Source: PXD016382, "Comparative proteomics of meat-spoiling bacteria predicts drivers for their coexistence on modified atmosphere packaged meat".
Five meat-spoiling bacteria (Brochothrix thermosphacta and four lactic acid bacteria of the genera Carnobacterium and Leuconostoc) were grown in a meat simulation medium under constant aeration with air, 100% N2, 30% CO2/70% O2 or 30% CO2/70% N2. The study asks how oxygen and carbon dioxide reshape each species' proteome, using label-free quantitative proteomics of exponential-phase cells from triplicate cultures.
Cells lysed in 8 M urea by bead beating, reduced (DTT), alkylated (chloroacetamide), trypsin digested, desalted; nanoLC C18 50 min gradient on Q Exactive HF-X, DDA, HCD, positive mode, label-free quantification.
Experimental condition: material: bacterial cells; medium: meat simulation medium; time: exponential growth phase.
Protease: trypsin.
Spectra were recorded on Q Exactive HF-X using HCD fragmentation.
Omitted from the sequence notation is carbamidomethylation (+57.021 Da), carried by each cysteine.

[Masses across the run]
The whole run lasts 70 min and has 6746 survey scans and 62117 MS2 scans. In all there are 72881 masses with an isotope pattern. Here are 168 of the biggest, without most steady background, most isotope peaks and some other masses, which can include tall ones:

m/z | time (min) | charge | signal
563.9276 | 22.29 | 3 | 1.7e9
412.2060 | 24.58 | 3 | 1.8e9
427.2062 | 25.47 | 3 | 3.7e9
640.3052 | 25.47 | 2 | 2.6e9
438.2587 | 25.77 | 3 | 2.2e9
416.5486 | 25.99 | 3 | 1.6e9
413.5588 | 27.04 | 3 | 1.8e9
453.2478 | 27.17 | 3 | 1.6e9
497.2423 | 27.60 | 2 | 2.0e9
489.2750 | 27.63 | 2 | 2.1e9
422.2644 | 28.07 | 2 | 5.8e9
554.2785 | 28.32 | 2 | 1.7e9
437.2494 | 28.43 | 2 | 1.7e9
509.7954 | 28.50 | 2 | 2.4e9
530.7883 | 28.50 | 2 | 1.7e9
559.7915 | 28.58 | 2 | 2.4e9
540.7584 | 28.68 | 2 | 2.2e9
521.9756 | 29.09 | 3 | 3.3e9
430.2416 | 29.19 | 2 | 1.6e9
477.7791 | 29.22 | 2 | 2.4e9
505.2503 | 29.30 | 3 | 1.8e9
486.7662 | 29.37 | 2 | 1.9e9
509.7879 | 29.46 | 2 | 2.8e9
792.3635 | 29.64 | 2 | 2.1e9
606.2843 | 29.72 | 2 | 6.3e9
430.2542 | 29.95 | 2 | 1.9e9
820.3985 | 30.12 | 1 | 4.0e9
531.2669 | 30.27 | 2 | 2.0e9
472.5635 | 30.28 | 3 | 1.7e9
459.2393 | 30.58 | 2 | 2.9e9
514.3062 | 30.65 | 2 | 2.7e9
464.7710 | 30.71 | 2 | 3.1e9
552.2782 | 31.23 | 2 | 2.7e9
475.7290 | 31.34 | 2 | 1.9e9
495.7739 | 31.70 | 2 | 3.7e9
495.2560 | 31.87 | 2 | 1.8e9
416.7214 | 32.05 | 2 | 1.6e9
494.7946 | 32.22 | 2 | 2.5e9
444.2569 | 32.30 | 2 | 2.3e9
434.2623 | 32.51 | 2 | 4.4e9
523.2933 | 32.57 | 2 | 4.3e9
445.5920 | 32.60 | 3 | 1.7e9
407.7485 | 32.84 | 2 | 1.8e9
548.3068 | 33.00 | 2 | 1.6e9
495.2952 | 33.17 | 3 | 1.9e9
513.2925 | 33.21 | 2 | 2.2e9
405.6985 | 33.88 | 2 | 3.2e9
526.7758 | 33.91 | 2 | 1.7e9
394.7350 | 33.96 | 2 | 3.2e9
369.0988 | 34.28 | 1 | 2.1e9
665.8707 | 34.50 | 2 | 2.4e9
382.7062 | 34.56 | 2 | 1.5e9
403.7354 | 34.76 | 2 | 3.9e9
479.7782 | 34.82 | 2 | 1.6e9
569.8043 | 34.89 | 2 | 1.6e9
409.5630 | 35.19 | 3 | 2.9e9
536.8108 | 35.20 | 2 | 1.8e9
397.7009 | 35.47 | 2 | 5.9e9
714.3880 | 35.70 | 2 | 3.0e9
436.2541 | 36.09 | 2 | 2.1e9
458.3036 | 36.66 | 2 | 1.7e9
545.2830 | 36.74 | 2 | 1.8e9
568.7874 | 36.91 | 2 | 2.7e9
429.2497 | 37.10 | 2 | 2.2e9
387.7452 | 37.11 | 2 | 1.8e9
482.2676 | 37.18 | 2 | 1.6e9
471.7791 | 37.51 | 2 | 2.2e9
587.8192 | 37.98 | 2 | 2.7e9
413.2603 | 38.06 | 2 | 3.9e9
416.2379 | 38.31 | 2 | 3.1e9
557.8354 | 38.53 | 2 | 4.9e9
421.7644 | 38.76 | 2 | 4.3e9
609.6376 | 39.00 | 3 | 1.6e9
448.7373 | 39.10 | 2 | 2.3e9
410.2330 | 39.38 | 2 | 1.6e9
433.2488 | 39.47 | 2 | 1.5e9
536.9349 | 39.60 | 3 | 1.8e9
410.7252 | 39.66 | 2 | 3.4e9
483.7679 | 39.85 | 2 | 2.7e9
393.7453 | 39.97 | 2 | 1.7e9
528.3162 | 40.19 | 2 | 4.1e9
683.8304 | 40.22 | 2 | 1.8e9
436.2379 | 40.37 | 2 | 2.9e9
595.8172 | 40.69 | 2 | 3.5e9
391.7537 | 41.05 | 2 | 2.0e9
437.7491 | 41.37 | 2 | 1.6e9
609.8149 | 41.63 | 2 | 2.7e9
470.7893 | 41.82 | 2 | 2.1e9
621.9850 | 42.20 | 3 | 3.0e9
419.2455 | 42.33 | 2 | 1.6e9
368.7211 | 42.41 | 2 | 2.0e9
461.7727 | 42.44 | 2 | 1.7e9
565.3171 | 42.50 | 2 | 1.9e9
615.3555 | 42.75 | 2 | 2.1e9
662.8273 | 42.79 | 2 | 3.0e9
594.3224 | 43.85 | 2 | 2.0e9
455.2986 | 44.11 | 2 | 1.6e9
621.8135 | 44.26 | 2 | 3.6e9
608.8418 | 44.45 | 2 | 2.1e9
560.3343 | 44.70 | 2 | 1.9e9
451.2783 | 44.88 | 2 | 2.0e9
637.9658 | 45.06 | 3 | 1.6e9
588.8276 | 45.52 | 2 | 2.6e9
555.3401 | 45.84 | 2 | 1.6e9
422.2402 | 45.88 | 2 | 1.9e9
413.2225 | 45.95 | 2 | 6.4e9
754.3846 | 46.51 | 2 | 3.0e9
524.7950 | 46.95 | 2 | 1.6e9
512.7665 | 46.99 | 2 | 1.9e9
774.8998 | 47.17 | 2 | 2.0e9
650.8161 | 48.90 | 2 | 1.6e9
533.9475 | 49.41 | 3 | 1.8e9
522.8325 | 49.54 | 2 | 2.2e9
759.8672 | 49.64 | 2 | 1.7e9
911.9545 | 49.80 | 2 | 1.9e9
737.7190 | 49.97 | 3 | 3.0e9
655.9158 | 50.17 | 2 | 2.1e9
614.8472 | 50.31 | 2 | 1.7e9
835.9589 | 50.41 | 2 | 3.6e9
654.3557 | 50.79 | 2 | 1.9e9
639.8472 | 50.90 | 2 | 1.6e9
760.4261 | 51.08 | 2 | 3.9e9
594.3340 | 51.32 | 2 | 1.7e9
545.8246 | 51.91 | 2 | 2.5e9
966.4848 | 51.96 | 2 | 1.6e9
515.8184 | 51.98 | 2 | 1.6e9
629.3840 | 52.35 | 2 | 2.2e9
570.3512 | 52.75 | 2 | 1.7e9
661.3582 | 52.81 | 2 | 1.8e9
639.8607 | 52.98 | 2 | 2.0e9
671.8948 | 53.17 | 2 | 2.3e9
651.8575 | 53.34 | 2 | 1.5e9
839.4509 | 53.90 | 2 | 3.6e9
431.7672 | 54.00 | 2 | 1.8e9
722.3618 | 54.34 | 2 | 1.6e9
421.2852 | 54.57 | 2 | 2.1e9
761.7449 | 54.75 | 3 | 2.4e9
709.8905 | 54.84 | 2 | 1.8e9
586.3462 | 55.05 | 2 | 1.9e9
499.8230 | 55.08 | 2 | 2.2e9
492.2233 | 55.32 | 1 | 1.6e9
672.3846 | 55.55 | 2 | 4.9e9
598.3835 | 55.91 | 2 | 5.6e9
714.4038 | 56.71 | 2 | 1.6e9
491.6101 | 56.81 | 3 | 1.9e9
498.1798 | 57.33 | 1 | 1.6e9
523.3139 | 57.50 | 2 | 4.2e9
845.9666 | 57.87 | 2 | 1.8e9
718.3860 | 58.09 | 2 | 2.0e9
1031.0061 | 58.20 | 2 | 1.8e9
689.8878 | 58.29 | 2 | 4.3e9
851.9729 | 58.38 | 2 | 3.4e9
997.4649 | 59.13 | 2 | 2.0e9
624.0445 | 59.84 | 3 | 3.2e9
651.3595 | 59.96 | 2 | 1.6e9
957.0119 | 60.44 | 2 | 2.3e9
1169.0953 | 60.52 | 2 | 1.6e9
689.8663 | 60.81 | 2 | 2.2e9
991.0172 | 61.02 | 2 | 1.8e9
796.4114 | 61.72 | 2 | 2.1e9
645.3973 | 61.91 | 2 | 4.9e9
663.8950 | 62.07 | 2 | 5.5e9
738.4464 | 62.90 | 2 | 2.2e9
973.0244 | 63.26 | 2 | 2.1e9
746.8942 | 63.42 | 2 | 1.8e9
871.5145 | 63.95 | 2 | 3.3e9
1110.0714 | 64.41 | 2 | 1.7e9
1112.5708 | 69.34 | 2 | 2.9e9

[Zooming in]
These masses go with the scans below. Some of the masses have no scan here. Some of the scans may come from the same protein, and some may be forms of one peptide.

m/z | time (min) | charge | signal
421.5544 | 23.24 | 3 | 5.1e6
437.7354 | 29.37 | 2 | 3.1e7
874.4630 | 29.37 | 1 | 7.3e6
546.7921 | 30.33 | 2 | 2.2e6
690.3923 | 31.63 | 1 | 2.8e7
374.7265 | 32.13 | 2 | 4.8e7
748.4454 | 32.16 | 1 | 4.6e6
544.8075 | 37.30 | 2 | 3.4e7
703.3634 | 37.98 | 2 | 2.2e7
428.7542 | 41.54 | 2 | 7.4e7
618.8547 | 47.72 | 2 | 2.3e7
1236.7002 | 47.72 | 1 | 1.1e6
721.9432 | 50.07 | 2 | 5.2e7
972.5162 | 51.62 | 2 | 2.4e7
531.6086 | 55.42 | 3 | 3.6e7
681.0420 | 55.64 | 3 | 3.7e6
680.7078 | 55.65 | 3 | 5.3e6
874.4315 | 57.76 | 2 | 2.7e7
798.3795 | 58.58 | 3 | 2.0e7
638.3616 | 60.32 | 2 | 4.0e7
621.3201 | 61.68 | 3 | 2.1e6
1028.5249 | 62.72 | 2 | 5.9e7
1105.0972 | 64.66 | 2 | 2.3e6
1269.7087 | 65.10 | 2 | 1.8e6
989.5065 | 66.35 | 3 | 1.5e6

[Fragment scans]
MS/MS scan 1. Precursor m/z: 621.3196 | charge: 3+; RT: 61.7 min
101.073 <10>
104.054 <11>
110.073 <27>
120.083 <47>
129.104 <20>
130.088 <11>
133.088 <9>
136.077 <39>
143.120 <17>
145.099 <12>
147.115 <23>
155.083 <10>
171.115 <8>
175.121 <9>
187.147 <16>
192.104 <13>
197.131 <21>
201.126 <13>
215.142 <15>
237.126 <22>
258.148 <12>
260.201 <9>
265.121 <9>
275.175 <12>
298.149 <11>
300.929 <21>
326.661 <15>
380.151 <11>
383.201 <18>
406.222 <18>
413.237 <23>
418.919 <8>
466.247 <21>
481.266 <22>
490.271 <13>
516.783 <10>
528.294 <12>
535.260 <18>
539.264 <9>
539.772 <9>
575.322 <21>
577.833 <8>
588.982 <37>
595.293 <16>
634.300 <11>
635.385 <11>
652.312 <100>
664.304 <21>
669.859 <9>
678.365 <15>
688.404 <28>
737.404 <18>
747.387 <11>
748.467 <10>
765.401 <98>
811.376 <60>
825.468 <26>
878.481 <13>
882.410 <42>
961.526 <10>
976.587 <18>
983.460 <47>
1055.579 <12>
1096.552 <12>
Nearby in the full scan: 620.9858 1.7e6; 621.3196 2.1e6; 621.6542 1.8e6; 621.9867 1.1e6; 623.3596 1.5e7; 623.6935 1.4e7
Ions assigned:
m/z 101.073: immonium Q
m/z 104.054: immonium M
m/z 110.073: immonium H
m/z 120.083: immonium F
m/z 129.104: y1-18
m/z 130.088: y1-17
m/z 143.120: int GI-28
m/z 147.115: y1
m/z 171.115: int GI
m/z 187.147: int LT-28
m/z 197.131: int LT-18
m/z 201.126: int TV
m/z 215.142: int LT
m/z 258.148: y2-17
m/z 275.175: y2
m/z 298.149: b6^2
m/z 326.661: b7^2
m/z 383.201: b8^2
m/z 406.222: y3
m/z 466.247: b5
m/z 481.266: b10-18^2
m/z 490.271: b10^2
m/z 516.783: b11-18^2
m/z 535.260: y4
m/z 539.772: y9-18^2
m/z 595.293: b6
m/z 634.300: b7-18
m/z 652.312: b7
m/z 664.304: y5
m/z 737.404: a8
m/z 747.387: b8-18
m/z 765.401: b8
m/z 811.376: y6
m/z 878.481: b9
m/z 882.410: y7
m/z 961.526: b10-18
m/z 983.460: y8
m/z 1096.552: y9
Match: HGATVEGILTAFEEMQK with an M+1 precursor
Certainty: 99%

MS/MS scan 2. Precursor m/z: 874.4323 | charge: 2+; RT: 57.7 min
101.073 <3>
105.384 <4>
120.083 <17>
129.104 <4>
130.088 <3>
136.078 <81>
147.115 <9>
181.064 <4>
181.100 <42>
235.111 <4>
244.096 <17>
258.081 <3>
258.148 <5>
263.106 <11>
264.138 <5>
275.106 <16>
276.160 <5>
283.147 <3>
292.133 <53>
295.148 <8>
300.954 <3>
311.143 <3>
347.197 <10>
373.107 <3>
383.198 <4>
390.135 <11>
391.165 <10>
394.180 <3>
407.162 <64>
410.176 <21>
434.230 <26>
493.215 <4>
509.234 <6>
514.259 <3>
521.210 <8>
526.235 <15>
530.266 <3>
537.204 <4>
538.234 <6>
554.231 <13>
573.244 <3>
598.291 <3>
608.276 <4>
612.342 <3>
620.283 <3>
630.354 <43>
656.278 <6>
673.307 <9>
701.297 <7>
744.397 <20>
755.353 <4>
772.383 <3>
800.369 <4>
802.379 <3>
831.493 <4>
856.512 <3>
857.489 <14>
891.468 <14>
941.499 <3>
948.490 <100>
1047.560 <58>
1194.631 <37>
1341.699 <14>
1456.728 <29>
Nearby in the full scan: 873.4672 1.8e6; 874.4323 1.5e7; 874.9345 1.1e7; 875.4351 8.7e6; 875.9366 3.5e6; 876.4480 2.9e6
Ions assigned:
m/z 101.073: immonium Q
m/z 120.083: immonium F
m/z 129.104: y1-18
m/z 130.088: y1-17
m/z 136.078: immonium Y
m/z 147.115: y1
m/z 235.111: int DF-28
m/z 244.096: int QD
m/z 258.148: y2-18
m/z 263.106: int DF
m/z 264.138: a2
m/z 275.106: b2-17
m/z 276.160: y2
m/z 292.133: b2
m/z 295.148: int FF
m/z 347.197: y3
m/z 390.135: b3-17
m/z 391.165: int QDF
m/z 407.162: b3
m/z 410.176: int DFF
m/z 434.230: y4
m/z 526.235: a4
m/z 537.204: b4-17
m/z 538.234: int QDFF
m/z 554.231: b4
m/z 612.342: y6-18
m/z 630.354: y6
m/z 673.307: a5
m/z 701.297: b5
m/z 744.397: y7
m/z 800.369: b6
m/z 891.468: y8
m/z 948.490: y9
m/z 1047.560: y10
m/z 1194.631: y11
m/z 1341.699: y12
m/z 1456.728: y13
Match: YQDFFVGFNPVSAEK
Certainty: 99%

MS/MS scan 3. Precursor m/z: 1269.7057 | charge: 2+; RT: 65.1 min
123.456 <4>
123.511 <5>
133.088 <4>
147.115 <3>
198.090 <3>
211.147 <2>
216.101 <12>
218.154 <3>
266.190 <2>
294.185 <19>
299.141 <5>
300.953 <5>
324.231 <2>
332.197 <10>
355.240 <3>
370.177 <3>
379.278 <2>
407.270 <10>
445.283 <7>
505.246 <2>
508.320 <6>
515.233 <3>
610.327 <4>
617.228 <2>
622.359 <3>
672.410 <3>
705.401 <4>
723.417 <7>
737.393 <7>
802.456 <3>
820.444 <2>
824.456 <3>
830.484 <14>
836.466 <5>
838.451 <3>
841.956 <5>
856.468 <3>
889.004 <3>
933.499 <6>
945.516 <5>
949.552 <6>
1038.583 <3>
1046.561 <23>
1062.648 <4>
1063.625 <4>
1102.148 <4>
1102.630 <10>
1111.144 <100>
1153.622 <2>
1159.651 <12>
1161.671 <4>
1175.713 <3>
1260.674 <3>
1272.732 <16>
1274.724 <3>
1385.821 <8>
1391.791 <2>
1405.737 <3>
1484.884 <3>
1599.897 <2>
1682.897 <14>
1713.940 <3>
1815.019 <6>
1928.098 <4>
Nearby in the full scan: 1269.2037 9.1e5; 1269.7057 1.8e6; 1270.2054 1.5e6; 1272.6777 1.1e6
Ions assigned:
m/z 147.115: y1
m/z 198.090: b2-18
m/z 216.101: b2
m/z 218.154: y2
m/z 294.185: int PPV
m/z 299.141: b3-18
m/z 332.197: y3
m/z 407.270: int PPVL
m/z 445.283: y4
m/z 508.320: int PPVLT
m/z 610.327: b6
m/z 672.410: y6
m/z 705.401: b7-18
m/z 723.417: b7
m/z 824.456: b8
m/z 830.484: y8
m/z 945.516: y9
m/z 1046.561: y10
m/z 1102.148: y21-18^2
m/z 1102.630: y21-17^2
m/z 1111.144: y21^2
m/z 1159.651: y11
m/z 1161.671: y22^2
m/z 1272.732: y12
m/z 1385.821: y13
m/z 1484.884: y14
m/z 1599.897: y15
m/z 1713.940: y16
m/z 1815.019: y17
m/z 1928.098: y18
Match: NTTPPVLTNDVILITDGTNLLNAK with an M+1 precursor
Certainty: 99%

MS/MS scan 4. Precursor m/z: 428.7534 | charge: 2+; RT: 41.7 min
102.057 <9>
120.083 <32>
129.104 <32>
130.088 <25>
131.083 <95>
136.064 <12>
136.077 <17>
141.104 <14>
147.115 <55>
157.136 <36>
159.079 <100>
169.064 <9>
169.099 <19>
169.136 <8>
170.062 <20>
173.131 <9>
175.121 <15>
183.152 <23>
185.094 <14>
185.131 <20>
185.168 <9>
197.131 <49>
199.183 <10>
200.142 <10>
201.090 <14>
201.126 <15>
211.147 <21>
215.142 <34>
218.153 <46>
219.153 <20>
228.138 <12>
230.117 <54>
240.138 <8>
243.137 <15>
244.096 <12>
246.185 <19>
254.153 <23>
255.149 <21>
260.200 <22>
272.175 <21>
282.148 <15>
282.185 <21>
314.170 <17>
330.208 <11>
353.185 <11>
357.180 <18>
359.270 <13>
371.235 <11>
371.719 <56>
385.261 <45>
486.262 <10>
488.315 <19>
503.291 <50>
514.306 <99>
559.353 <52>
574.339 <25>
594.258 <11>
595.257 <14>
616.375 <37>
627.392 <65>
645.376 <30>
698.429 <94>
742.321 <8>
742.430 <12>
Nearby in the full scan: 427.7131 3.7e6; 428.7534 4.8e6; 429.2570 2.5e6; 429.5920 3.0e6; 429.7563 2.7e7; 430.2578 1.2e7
Ions assigned:
m/z 102.057: immonium E
m/z 131.083: a2
m/z 159.079: b2
m/z 175.121: y1
m/z 230.117: b3
m/z 255.149: y2-17
m/z 272.175: y2
m/z 385.261: y3
m/z 514.306: y4
m/z 627.392: y5
m/z 698.429: y6
Match: SAALELPR
Certainty: 99%

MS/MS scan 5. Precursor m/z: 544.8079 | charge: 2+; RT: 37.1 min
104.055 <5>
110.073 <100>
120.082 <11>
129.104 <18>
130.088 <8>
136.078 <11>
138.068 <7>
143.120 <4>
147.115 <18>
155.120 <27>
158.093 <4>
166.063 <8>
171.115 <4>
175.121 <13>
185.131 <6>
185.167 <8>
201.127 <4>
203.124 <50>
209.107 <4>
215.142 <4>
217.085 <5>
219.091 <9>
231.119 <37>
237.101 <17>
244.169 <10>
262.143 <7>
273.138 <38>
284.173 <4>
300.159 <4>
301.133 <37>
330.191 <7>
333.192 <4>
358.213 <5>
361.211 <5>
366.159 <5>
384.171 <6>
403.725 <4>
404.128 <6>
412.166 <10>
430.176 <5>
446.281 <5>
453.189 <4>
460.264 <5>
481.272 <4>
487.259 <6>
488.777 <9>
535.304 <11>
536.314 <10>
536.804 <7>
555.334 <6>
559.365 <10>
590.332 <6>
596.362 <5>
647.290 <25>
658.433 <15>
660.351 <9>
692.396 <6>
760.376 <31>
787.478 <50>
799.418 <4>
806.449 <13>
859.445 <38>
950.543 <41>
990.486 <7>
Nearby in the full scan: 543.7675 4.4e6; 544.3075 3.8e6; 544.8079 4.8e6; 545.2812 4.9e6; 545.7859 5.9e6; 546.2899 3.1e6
Ions assigned:
m/z 110.073: immonium H
m/z 136.078: immonium Y
m/z 158.093: y1-17
m/z 175.121: y1
m/z 185.131: int IA
m/z 273.138: a2
m/z 301.133: b2
m/z 333.192: y3
m/z 412.166: b3-18
m/z 430.176: b3
m/z 446.281: y4
m/z 535.304: p-18^2
m/z 559.365: y5
m/z 658.433: y6
m/z 787.478: y7
m/z 950.543: y8
Match: HYEVLIASR with an M+1 precursor
Certainty: 99%

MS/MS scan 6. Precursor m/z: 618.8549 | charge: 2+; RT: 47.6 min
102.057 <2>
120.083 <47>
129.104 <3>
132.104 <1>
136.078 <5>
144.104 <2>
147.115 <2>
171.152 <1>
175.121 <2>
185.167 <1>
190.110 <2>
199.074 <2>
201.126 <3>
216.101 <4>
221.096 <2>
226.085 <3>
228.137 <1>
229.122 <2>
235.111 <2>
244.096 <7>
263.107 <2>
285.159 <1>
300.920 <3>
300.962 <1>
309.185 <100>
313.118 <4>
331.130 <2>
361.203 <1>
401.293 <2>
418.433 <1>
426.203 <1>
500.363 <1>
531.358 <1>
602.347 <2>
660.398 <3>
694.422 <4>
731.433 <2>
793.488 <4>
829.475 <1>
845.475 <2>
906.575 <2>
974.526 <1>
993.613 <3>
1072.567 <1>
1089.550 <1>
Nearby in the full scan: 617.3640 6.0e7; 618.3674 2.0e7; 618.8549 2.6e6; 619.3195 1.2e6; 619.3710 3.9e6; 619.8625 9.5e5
Ions assigned:
m/z 102.057: immonium E
m/z 129.104: y1-18
m/z 136.078: immonium Y
m/z 147.115: y1
m/z 216.101: a2
m/z 226.085: b2-18
m/z 244.096: b2
m/z 313.118: b3-18
m/z 331.130: b3
m/z 426.203: b4-18
m/z 531.358: y5
m/z 694.422: y6
m/z 793.488: y7
m/z 906.575: y8
m/z 993.613: y9
m/z 1072.567: b10-18
Match: NESIVYTAIVK
Certainty: 99%
Likely also present: FDENACVIIR, charge 2, m/z 618.82; its peaks: y1 175.121, b2 263.107, y3 401.293, y4 500.363, y5 660.398, y6 731.433, y7 845.475, y8 974.526, y9 1089.550

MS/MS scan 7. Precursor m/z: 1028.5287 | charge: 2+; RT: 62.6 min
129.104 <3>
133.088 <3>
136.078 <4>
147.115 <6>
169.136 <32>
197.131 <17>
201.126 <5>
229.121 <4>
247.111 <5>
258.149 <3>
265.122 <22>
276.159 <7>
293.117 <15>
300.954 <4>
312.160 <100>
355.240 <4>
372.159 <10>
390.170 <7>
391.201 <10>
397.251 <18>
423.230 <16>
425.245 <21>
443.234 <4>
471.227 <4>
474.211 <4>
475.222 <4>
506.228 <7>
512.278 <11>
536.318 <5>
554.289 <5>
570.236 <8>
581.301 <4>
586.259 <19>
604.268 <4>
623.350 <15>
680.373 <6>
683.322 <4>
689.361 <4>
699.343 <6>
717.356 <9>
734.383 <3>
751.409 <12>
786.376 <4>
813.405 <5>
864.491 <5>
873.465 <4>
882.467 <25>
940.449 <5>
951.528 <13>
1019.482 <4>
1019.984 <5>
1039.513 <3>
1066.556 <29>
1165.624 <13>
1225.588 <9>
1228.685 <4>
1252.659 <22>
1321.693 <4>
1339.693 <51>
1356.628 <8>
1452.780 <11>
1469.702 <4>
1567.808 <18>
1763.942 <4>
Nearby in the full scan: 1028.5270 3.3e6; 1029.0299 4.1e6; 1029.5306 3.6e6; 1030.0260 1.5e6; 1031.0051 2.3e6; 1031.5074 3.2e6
Ions assigned:
m/z 129.104: y1-18
m/z 136.078: immonium Y
m/z 147.115: y1
m/z 169.136: int PV-28
m/z 197.131: int PV
m/z 201.126: int IS
m/z 229.121: int DI
m/z 258.149: y2-18
m/z 265.122: a2
m/z 276.159: y2
m/z 293.117: b2
m/z 312.160: int PVD
m/z 372.159: b3-18
m/z 390.170: b3
m/z 423.230: y3
m/z 425.245: int PVDI
m/z 471.227: b4-18
m/z 475.222: int YPVD
m/z 512.278: int PVDIS
m/z 536.318: y4
m/z 586.259: b5-18
m/z 604.268: b5
m/z 623.350: y5
m/z 689.361: a6
m/z 699.343: b6-18
m/z 717.356: b6
m/z 734.383: y6-17
m/z 751.409: y6
m/z 786.376: b7-18
m/z 864.491: y7
m/z 873.465: y16-18^2
m/z 882.467: y16^2
m/z 951.528: y8
m/z 1066.556: y9
m/z 1165.624: y10
m/z 1252.659: y11
m/z 1321.693: y12-18
m/z 1339.693: y12
m/z 1452.780: y13
m/z 1567.808: y14
m/z 1763.942: y16
Match: EYPVDISSVDSIQSLFEK
Certainty: 99%

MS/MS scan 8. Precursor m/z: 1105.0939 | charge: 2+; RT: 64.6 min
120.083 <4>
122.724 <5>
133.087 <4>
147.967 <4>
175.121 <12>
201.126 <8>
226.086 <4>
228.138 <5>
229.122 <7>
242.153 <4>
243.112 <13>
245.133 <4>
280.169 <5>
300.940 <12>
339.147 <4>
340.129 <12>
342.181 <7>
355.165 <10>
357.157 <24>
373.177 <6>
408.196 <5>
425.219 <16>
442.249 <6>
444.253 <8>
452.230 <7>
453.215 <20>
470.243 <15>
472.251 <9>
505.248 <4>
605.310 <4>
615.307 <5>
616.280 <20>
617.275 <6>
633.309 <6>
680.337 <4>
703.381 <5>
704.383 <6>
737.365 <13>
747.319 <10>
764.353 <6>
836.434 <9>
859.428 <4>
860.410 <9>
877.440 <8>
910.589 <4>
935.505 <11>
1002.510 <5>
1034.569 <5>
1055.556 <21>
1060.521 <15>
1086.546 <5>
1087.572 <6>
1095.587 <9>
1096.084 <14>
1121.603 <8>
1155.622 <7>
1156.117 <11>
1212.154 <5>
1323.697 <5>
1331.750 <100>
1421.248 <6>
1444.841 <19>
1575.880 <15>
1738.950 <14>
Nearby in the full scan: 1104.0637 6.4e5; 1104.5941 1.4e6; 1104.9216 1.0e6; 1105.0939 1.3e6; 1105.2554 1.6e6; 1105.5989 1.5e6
Ions assigned:
m/z 175.121: y1
m/z 201.126: int LS
m/z 226.086: b2-17
m/z 228.138: int NI
m/z 229.122: int EV
m/z 243.112: b2
m/z 245.133: int ML
m/z 339.147: b3-18
m/z 340.129: b3-17
m/z 342.181: int NNI
m/z 357.157: b3
m/z 442.249: a4
m/z 452.230: b4-18
m/z 453.215: b4-17
m/z 470.243: b4
m/z 505.248: int NNIY
m/z 605.310: a5
m/z 615.307: b5-18
m/z 616.280: b5-17
m/z 633.309: b5
m/z 680.337: y5
m/z 737.365: y6
m/z 747.319: b6-17
m/z 764.353: b6
m/z 836.434: y7
m/z 859.428: b7-18
m/z 860.410: b7-17
m/z 877.440: b7
m/z 935.505: y8
m/z 1034.569: y9
m/z 1087.572: b9
m/z 1095.587: p-18^2
m/z 1096.084: p-17^2
m/z 1121.603: y10
m/z 1331.750: y12
m/z 1444.841: y13
m/z 1575.880: y14
m/z 1738.950: y15
Match: QNNIYMLPLSVVVGNEVYR with an M+1 precursor
Certainty: 99%

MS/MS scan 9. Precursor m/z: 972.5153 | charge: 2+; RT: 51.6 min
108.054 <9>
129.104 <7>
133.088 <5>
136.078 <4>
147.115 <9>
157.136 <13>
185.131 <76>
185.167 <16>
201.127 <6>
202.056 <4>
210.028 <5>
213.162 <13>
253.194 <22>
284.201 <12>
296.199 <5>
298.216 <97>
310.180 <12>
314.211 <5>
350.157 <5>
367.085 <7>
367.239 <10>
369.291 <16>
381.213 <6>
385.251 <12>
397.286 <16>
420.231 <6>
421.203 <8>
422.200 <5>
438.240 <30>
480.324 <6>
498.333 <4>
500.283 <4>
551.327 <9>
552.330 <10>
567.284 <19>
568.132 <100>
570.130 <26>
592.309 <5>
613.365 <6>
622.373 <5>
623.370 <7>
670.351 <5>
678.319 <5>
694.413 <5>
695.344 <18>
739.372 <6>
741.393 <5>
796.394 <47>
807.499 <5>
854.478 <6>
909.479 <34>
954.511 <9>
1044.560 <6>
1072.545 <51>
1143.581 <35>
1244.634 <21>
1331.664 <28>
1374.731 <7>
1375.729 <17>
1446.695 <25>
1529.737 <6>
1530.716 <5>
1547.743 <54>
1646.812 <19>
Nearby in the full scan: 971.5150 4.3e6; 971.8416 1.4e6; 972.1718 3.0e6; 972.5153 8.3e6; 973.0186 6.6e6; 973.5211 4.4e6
Ions assigned:
m/z 129.104: y1-18
m/z 136.078: immonium Y
m/z 147.115: y1
m/z 157.136: a2
m/z 185.131: b2
m/z 185.167: int IV-28
m/z 201.127: int VT
m/z 213.162: int IV
m/z 284.201: int AIV
m/z 296.199: int IVT-18
m/z 298.216: b3
m/z 310.180: y2
m/z 314.211: int IVT
m/z 369.291: a4
m/z 385.251: int AIVT
m/z 397.286: b4
m/z 420.231: y3-18
m/z 438.240: y3
m/z 480.324: b5-18
m/z 498.333: b5
m/z 567.284: y4
m/z 613.365: b6
m/z 678.319: y5-17
m/z 695.344: y5
m/z 796.394: y6
m/z 854.478: b9-18
m/z 909.479: y7
m/z 1072.545: y8
m/z 1143.581: y9
m/z 1244.634: y10
m/z 1331.664: y11
m/z 1446.695: y12
m/z 1529.737: y13-18
m/z 1530.716: y13-17
m/z 1547.743: y13
m/z 1646.812: y14
Match: IAIVTDSTAYLTQEQYK
Certainty: 99%

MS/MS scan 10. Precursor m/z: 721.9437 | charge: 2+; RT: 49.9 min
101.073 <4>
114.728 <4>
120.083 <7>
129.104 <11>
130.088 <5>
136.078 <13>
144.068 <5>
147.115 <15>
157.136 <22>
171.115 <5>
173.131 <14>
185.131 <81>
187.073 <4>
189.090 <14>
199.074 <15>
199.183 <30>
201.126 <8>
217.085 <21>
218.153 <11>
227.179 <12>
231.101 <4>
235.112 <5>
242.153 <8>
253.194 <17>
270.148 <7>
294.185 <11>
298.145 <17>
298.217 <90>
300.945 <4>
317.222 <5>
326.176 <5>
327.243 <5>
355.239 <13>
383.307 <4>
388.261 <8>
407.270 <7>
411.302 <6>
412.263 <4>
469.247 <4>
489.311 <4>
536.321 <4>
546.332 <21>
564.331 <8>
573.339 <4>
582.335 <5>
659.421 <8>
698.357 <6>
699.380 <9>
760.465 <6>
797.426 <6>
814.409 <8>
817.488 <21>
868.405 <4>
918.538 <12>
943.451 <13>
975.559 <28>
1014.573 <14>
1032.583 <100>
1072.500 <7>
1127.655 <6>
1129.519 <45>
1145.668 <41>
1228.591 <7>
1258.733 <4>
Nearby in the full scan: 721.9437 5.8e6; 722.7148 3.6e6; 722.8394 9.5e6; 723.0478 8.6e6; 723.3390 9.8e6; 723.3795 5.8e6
Ions assigned:
m/z 129.104: y1-18
m/z 130.088: y1-17
m/z 147.115: y1
m/z 157.136: a2
m/z 171.115: int IG
m/z 185.131: b2
m/z 199.183: int LI-28
m/z 201.126: y2-17
m/z 218.153: y2
m/z 227.179: int LI
m/z 242.153: int AVA
m/z 298.217: b3
m/z 317.222: y3
m/z 383.307: a4
m/z 388.261: y4
m/z 411.302: b4
m/z 489.311: y5
m/z 546.332: y6
m/z 564.331: y13-18^2
m/z 573.339: y13^2
m/z 659.421: y7
m/z 760.465: y8
m/z 817.488: y9
m/z 918.538: y10
m/z 975.559: y11
m/z 1014.573: y12-18
m/z 1032.583: y12
m/z 1127.655: y13-18
m/z 1145.668: y13
Match: ALIIGGTGTIGTAVAK
Certainty: 99%
Likely also present: DTVGEEDYEIFK, charge 2, m/z 722.84; its peaks: b2 217.085, y2 294.185, y3 407.270, y5 699.380, y6 814.409, y7 943.451, y8 1072.500, y9 1129.519, y10 1228.591

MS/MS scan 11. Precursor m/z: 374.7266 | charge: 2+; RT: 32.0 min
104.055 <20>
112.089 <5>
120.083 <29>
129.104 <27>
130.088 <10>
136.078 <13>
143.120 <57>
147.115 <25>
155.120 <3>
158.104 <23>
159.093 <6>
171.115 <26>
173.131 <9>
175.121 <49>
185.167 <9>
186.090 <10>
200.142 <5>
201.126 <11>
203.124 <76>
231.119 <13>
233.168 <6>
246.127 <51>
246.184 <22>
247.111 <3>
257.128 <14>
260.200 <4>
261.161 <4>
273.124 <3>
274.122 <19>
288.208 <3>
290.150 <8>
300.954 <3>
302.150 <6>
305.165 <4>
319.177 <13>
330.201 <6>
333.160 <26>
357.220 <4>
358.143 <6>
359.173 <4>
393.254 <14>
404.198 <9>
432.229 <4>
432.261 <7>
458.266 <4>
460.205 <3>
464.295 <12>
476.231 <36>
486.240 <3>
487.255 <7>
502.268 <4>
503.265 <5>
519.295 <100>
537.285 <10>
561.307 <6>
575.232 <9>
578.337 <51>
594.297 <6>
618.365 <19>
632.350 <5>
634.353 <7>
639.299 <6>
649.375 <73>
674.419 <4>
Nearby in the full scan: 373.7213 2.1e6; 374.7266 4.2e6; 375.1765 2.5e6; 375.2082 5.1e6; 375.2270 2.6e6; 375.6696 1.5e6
Ions assigned:
m/z 120.083: immonium F
m/z 129.104: y1-18
m/z 130.088: y1-17
m/z 143.120: a2
m/z 147.115: y1
m/z 171.115: b2
m/z 246.184: y2
m/z 257.128: int ANA
m/z 333.160: int NAF
m/z 393.254: y3
m/z 404.198: int ANAF
m/z 432.229: int NAFV
m/z 464.295: y4
m/z 486.240: b5-17
m/z 503.265: b5
m/z 561.307: y5-17
m/z 578.337: y5
m/z 632.350: y6-17
m/z 649.375: y6
Match: VANAFVK
Certainty: 99%

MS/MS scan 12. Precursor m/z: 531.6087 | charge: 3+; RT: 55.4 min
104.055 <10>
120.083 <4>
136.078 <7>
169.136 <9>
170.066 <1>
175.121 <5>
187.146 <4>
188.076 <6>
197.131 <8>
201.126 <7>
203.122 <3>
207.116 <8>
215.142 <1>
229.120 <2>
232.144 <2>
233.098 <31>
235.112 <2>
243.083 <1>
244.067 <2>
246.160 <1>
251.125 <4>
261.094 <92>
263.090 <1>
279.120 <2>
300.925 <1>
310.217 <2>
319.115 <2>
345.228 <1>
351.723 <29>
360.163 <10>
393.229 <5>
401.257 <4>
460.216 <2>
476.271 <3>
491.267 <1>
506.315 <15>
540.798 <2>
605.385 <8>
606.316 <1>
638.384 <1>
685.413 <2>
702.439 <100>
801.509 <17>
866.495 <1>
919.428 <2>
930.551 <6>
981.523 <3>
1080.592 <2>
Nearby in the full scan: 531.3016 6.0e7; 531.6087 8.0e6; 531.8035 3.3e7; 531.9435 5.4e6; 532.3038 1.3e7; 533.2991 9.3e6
Ions assigned:
m/z 104.055: immonium M
m/z 120.083: immonium F
m/z 136.078: immonium Y
m/z 175.121: y1
m/z 207.116: a2
m/z 235.112: b2
m/z 491.267: y8^2
m/z 540.798: y9^2
m/z 606.316: y10^2
m/z 638.384: y5
m/z 866.495: y7
m/z 981.523: y8
m/z 1080.592: y9
Match: AYFMVDDLNHLVR
Certainty: 90%
Likely also present: MEVPVIFAR, charge 2, m/z 531.30; its peaks: y2 246.160, b2 261.094, b3 360.163, y3 393.229, y4 506.315, y5 605.385, y6 702.439, y7 801.509, y8 930.551

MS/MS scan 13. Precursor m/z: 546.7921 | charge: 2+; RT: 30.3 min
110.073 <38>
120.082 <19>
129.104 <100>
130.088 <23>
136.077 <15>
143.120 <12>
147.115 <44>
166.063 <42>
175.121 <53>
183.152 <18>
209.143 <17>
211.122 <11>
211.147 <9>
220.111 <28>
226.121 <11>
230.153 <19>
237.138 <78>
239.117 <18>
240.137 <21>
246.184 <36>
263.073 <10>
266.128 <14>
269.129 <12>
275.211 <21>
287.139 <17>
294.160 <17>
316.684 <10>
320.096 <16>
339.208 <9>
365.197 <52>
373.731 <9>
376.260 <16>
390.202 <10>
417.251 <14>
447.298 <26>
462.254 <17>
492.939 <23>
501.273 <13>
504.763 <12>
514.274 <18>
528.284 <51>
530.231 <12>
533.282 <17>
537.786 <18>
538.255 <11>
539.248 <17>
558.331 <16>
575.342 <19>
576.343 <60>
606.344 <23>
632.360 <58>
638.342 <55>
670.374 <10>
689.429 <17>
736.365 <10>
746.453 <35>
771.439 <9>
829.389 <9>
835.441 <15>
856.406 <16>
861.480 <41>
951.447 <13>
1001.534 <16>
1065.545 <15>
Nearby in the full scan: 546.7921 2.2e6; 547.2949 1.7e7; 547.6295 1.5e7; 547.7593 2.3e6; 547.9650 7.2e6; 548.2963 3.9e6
Ions assigned:
m/z 130.088: y1-17
m/z 147.115: y1
m/z 230.153: a2
m/z 240.137: b2-18
m/z 246.184: y2
m/z 339.208: b3-18
m/z 537.786: p-18^2
m/z 736.365: y6
m/z 829.389: b7-18
Match: EKVDM[+15.9949]IDVK
Certainty: 90%

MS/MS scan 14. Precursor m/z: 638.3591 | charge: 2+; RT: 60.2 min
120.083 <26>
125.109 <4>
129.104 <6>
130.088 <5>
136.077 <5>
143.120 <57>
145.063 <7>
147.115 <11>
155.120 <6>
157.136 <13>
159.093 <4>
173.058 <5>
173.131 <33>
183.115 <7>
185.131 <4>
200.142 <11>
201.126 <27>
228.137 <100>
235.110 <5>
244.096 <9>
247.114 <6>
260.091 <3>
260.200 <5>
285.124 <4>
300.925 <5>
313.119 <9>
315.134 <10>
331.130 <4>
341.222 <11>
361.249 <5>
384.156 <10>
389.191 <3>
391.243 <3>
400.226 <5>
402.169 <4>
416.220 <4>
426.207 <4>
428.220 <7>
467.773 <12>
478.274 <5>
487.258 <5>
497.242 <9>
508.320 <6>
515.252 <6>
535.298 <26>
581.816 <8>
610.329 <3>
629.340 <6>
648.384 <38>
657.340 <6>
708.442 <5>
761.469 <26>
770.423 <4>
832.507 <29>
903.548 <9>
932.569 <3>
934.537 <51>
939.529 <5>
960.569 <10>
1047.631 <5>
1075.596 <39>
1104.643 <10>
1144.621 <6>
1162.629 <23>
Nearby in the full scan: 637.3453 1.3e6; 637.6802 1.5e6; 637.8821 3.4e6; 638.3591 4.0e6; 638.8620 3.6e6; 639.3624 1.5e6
Ions assigned:
m/z 129.104: y1-18
m/z 130.088: y1-17
m/z 145.063: int GS
m/z 147.115: y1
m/z 157.136: int AI-28
m/z 173.058: int N[+0.9840]G
m/z 173.131: a2
m/z 183.115: b2-18
m/z 185.131: int AI
m/z 201.126: b2
m/z 244.096: int N[+0.9840]GA
m/z 260.091: int SN[+0.9840]G
m/z 260.200: y2
m/z 315.134: int N[+0.9840]GAA
m/z 331.130: int SN[+0.9840]GA
m/z 389.191: int LGSM
m/z 391.243: y3
m/z 426.207: b5-18
m/z 478.274: y4
m/z 487.258: a6
m/z 497.242: b6-18
m/z 515.252: b6
m/z 535.298: y5
m/z 581.816: y12^2
m/z 610.329: b7-18
m/z 648.384: y6
m/z 761.469: y7
m/z 832.507: y8
m/z 903.548: y9
m/z 960.569: y10
m/z 1075.596: y11
m/z 1144.621: y12-18
m/z 1162.629: y12
Match: LSN[+0.9840]GAAILGSMLK
Certainty: 99%

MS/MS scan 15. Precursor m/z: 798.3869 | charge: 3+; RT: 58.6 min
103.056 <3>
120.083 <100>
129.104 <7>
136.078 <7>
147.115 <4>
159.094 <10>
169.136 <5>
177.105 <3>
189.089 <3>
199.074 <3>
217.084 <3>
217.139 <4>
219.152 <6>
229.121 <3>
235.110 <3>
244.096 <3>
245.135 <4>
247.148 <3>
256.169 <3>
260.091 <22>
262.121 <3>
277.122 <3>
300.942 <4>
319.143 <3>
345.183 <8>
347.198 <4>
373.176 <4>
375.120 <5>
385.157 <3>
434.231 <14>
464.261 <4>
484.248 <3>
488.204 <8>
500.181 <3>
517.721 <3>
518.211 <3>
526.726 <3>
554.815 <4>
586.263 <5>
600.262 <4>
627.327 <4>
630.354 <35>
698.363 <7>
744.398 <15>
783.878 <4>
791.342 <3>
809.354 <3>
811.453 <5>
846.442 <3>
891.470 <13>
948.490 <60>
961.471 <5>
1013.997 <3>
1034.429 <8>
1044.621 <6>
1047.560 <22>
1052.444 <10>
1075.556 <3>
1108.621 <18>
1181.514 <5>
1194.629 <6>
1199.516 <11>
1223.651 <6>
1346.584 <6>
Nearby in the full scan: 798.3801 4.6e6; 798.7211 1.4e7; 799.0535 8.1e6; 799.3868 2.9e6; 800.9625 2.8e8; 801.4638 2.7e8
Compared with scan 2, the neutral mass is about 645.29 Da heavier. Shared peaks include scan 2's y3, y4, y6, y7, y8, y9, y10 and y11. Shifted by that mass: that scan's b3 to 1052.444 (b8 here), b4 to 1199.516 (b9 here), b5 to 1346.584 (b10 here).
Ions assigned:
m/z 120.083: immonium F
m/z 129.104: y1-18
m/z 136.078: immonium Y
m/z 147.115: y1
m/z 159.094: immonium W
m/z 189.089: a2
m/z 199.074: b2-18
m/z 217.084: b2
m/z 219.152: int FV-28
m/z 244.096: int QD
m/z 247.148: int FV
m/z 262.121: int FN
m/z 319.143: int GFN
m/z 347.198: y3
m/z 385.157: b3-18
m/z 434.231: y4
m/z 484.248: int PVSAE
m/z 500.181: b4-18
m/z 517.721: b8-18^2
m/z 518.211: b8-17^2
m/z 526.726: b8^2
m/z 600.262: b9^2
m/z 630.354: y6
m/z 744.398: y7
m/z 791.342: b6-18
m/z 809.354: b6
m/z 891.470: y8
m/z 948.490: y9
m/z 1034.429: b8-18
m/z 1047.560: y10
m/z 1052.444: b8
m/z 1181.514: b9-18
m/z 1194.629: y11
m/z 1199.516: b9
m/z 1346.584: b10
Match: ESWDKYQDFFVGFNPVSAEK
Certainty: 99%
Likely also present: SGDIDPSLIAYLM[+15.9949]GK, charge 2, m/z 798.41; its peaks: b3 260.091, b4 373.176, y4 464.261, b5 488.204, y5 627.327, y6 698.363, y7 811.453, y10 1108.621, y11 1223.651

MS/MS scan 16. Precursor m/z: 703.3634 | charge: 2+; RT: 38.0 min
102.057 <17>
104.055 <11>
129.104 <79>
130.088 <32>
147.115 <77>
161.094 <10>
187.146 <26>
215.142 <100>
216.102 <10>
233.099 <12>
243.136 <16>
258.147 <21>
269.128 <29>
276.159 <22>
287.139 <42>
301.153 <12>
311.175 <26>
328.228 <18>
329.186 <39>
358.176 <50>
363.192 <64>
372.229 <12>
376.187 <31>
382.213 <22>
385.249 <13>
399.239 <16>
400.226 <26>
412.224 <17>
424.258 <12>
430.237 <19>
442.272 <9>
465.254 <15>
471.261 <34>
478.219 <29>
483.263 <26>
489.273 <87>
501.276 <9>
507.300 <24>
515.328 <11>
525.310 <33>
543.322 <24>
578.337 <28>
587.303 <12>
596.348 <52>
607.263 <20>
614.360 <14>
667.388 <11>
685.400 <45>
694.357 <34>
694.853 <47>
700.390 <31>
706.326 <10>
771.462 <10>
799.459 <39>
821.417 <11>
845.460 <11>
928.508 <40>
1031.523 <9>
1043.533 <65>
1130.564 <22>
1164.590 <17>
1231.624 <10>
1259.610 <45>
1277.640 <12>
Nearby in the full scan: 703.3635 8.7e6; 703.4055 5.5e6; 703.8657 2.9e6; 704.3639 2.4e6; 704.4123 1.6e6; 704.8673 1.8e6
Ions assigned:
m/z 102.057: immonium E
m/z 104.055: immonium M
m/z 129.104: y1-18
m/z 130.088: y1-17
m/z 147.115: y1
m/z 258.147: y2-18
m/z 276.159: y2
m/z 363.192: y3
m/z 382.213: b3-17
m/z 399.239: b3
m/z 478.219: y4
m/z 587.303: b5
m/z 607.263: y5
m/z 694.357: p-18^2
m/z 694.853: p-17^2
m/z 700.390: b6
m/z 771.462: a7
m/z 799.459: b7
m/z 928.508: b8
m/z 1043.533: b9
m/z 1130.564: b10
m/z 1259.610: b11
Match: RIEGMLVEDSEK
Certainty: 99%

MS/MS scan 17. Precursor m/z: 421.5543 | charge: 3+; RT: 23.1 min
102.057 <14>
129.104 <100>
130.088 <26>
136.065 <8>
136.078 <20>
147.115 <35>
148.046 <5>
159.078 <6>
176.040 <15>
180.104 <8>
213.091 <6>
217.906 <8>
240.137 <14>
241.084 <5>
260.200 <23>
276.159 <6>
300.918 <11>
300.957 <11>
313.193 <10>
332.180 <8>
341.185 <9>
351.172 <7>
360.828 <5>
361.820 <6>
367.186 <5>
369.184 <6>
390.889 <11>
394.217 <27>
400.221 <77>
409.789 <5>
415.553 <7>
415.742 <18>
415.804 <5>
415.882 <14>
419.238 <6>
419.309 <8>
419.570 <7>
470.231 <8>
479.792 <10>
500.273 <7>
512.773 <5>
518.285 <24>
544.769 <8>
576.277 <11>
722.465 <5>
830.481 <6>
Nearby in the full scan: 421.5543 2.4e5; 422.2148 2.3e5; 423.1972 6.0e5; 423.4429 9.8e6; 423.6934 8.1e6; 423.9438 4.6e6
Ions assigned: no assignments
Match: no peptide assigned

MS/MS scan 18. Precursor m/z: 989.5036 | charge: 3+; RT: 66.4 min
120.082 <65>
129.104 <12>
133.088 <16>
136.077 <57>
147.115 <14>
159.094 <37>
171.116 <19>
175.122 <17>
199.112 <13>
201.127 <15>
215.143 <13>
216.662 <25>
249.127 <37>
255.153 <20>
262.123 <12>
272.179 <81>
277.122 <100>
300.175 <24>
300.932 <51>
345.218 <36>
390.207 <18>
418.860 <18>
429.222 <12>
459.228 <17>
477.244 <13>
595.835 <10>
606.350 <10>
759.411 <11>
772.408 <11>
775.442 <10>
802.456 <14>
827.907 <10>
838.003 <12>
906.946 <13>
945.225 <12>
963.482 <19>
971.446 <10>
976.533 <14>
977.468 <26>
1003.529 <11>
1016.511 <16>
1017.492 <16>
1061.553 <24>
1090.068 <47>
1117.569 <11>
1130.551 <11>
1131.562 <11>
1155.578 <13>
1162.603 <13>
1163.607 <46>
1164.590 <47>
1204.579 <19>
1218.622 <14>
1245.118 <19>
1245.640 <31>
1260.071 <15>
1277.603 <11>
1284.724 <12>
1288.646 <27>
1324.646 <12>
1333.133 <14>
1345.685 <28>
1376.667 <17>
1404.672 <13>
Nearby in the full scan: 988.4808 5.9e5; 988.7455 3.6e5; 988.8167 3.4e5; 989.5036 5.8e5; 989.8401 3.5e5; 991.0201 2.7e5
Ions assigned:
m/z 120.082: immonium F
m/z 136.077: immonium Y
m/z 159.094: immonium W
m/z 171.116: int IG
m/z 175.122: y1
m/z 201.127: int LS
m/z 249.127: a2
m/z 272.179: int WI-28
m/z 277.122: b2
m/z 300.175: int WI
m/z 390.207: b3
m/z 429.222: int WIE
m/z 459.228: b4-18
m/z 477.244: b4
m/z 772.408: b14-18^2
m/z 827.907: y15^2
m/z 906.946: y17^2
m/z 963.482: y18^2
m/z 977.468: y8
m/z 1061.553: y20^2
m/z 1090.068: y21^2
m/z 1163.607: y22^2
m/z 1218.622: y11
m/z 1245.118: y23^2
m/z 1288.646: y24^2
m/z 1404.672: y13
Match: FELSYFGPVIGTHLGEGALGMAWIEDR with an M+1 precursor
Certainty: 90%

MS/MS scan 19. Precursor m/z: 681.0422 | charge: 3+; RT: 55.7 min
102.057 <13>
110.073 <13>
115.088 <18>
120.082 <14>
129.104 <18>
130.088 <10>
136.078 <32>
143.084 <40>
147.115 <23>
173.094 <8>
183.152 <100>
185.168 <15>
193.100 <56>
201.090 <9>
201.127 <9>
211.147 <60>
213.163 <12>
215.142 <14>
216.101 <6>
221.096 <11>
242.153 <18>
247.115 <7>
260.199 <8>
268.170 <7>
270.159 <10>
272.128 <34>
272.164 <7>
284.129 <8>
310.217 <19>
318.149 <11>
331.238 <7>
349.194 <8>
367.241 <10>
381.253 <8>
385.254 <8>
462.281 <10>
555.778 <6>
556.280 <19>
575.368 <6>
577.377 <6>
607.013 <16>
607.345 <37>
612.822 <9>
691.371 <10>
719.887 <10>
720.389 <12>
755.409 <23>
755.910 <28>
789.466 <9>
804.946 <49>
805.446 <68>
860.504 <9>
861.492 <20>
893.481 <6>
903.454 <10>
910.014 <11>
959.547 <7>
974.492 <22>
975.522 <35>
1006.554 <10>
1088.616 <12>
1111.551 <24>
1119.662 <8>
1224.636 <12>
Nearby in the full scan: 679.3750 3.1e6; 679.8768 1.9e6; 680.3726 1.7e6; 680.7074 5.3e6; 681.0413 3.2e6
Ions assigned:
m/z 102.057: immonium E
m/z 110.073: immonium H
m/z 129.104: y1-18
m/z 130.088: y1-17
m/z 136.078: immonium Y
m/z 147.115: y1
m/z 193.100: a2
m/z 221.096: b2
m/z 260.199: y2
m/z 272.164: int VAT
m/z 310.217: int PIV
m/z 318.149: b3
m/z 331.238: y3
m/z 381.253: int PIVA
m/z 556.280: y10^2
m/z 607.013: y17^3
m/z 607.345: y17^3+i
m/z 612.822: y11^2
m/z 719.887: y13^2
m/z 720.389: y13^2+i
m/z 755.409: y14^2
m/z 755.910: y14^2+i
m/z 804.946: y15^2
m/z 805.446: y15^2+i
m/z 861.492: y16^2
m/z 903.454: y8
m/z 910.014: y17^2
m/z 974.492: y9
m/z 1111.551: y10
m/z 1224.636: y11
Match: GYPIVATIIHANAEEEALK with an M+2 precursor
Certainty: 99%

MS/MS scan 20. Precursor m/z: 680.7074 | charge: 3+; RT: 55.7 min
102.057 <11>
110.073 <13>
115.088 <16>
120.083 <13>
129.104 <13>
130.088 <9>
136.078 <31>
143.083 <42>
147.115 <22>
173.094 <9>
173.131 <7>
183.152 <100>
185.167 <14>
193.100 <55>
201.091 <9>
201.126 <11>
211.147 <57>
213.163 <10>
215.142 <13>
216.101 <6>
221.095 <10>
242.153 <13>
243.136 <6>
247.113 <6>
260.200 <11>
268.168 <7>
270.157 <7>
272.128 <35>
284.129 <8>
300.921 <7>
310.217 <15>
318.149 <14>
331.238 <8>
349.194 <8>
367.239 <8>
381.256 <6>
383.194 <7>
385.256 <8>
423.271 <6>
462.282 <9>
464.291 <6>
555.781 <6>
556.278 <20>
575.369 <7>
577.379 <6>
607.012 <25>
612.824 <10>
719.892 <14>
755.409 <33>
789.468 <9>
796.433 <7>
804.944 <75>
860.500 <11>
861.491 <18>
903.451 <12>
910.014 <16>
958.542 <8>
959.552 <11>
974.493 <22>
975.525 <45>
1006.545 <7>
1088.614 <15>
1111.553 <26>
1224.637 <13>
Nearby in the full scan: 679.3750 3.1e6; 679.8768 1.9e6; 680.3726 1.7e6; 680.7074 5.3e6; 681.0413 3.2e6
Ions assigned:
m/z 102.057: immonium E
m/z 110.073: immonium H
m/z 129.104: y1-18
m/z 130.088: y1-17
m/z 136.078: immonium Y
m/z 147.115: y1
m/z 173.094: int AT
m/z 183.152: int PI-28
m/z 185.167: int IV-28
m/z 193.100: a2
m/z 201.091: int AE
m/z 211.147: int PI
m/z 213.163: int IV
m/z 215.142: int TI
m/z 221.095: b2
m/z 260.200: y2
m/z 310.217: int PIV
m/z 318.149: b3
m/z 331.238: y3
m/z 381.256: int PIVA
m/z 556.278: y10^2
m/z 607.012: y17^3
m/z 612.824: y11^2
m/z 719.892: y13^2
m/z 755.409: y14^2
m/z 796.433: y15-17^2
m/z 804.944: y15^2
m/z 861.491: y16^2
m/z 903.451: y8
m/z 910.014: y17^2
m/z 974.493: y9
m/z 1111.553: y10
m/z 1224.637: y11
Match: GYPIVATIIHANAEEEALK with an M+1 precursor
Certainty: 99%

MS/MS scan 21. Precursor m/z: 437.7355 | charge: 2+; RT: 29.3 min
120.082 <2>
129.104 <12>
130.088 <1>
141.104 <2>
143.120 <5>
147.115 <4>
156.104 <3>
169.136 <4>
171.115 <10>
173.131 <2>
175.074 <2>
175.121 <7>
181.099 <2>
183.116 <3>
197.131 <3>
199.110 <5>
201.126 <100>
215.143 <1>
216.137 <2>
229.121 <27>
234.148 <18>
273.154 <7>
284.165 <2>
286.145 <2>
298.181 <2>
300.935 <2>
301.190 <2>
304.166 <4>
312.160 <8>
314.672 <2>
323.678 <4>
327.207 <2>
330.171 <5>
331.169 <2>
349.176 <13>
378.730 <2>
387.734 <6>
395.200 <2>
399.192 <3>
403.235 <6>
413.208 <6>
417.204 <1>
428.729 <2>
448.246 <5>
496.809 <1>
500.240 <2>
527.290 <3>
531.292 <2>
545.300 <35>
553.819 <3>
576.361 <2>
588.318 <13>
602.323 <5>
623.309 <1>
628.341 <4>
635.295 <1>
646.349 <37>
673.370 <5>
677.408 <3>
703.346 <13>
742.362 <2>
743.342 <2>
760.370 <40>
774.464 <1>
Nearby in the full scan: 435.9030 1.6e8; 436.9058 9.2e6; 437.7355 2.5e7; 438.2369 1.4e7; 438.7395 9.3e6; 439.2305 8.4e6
Ions assigned:
m/z 129.104: y1-18
m/z 130.088: y1-17
m/z 147.115: y1
m/z 169.136: int PV-28
m/z 171.115: int TP-28
m/z 181.099: int TP-18
m/z 197.131: int PV
m/z 199.110: int TP
m/z 201.126: a2
m/z 215.143: int IT
m/z 216.137: y2-18
m/z 229.121: b2
m/z 234.148: y2
m/z 273.154: y5^2
m/z 298.181: int TPV
m/z 312.160: b3-18
m/z 314.672: y6-18^2
m/z 323.678: y6^2
m/z 330.171: b3
m/z 331.169: y3-18
m/z 349.176: y3
m/z 399.192: int PVDS
m/z 413.208: int TPVD
m/z 428.729: p-18^2
m/z 448.246: y4
m/z 527.290: y5-18
m/z 545.300: y5
m/z 623.309: b6-18
m/z 628.341: y6-18
m/z 646.349: y6
Match: DITPVDSK
Certainty: 99%

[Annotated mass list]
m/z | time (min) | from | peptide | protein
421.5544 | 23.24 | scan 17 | unassigned | -
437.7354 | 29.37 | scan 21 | DITPVDSK | Uncharacterized protein (A0A2R8A021)
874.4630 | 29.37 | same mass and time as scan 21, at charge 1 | DITPVDSK | Uncharacterized protein (A0A2R8A021)
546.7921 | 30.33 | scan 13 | EKVDM[+15.9949]IDVK | Uncharacterized protein (A0A2R8A021)
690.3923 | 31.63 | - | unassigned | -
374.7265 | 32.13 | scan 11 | VANAFVK | Short chain dehydrogenase (A0A5F0MHU1)
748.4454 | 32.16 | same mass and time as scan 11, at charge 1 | VANAFVK | Short chain dehydrogenase (A0A5F0MHU1)
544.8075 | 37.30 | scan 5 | HYEVLIASR with an M+1 precursor | Short chain dehydrogenase (A0A5F0MHU1)
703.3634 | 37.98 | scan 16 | RIEGMLVEDSEK | DegV family protein (A0A2R7ZY11)
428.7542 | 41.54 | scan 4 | SAALELPR | Short chain dehydrogenase (A0A5F0MHU1)
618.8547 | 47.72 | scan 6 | NESIVYTAIVK | Uncharacterized protein (A0A2R8A021)
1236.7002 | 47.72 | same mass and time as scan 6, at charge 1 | NESIVYTAIVK | Uncharacterized protein (A0A2R8A021)
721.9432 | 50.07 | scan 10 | ALIIGGTGTIGTAVAK | Short chain dehydrogenase (A0A5F0MHU1)
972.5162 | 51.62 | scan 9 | IAIVTDSTAYLTQEQYK | DegV family protein (A0A2R7ZY11)
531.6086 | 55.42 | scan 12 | AYFMVDDLNHLVR | DegV family protein (A0A2R7ZY11)
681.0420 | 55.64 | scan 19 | GYPIVATIIHANAEEEALK with an M+2 precursor | DegV family protein (A0A2R7ZY11)
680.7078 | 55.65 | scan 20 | GYPIVATIIHANAEEEALK with an M+1 precursor | DegV family protein (A0A2R7ZY11)
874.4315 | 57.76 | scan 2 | YQDFFVGFNPVSAEK | Short chain dehydrogenase (A0A5F0MHU1)
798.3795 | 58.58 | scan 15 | ESWDKYQDFFVGFNPVSAEK | Short chain dehydrogenase (A0A5F0MHU1)
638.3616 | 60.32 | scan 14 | LSN[+0.9840]GAAILGSMLK | DegV family protein (A0A2R7ZY11)
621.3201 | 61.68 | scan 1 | HGATVEGILTAFEEMQK with an M+1 precursor | DegV family protein (A0A2R7ZY11)
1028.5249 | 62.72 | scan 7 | EYPVDISSVDSIQSLFEK | Short chain dehydrogenase (A0A5F0MHU1)
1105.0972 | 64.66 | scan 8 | QNNIYMLPLSVVVGNEVYR with an M+1 precursor | DegV family protein (A0A2R7ZY11)
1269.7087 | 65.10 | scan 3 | NTTPPVLTNDVILITDGTNLLNAK with an M+1 precursor | Uncharacterized protein (A0A2R8A021)
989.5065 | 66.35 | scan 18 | FELSYFGPVIGTHLGEGALGMAWIEDR with an M+1 precursor | DegV family protein (A0A2R7ZY11)

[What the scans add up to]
- Scans 1, 8, 9, 12, 14, 16, 18, 19 and 20: 8 peptides of DegV family protein (CKN69_00310, A0A2R7ZY11). These scans cover residues 3-38, 136-152, 156-168, 172-184, 211-241 and 255-281 of its 287 residues.
- Scans 2, 4, 5, 7, 10, 11 and 15: 7 peptides of Short chain dehydrogenase (CKN69_00605, A0A5F0MHU1). These scans cover residues 4-19, 24-32, 36-53, 139-146 and 160-186 of its 200 residues.
- Scans 3, 6, 13 and 21: 4 peptides of Uncharacterized protein (CKN69_09805, A0A2R8A021). These scans cover residues 39-49, 63-94 and 97-105 of its 140 residues.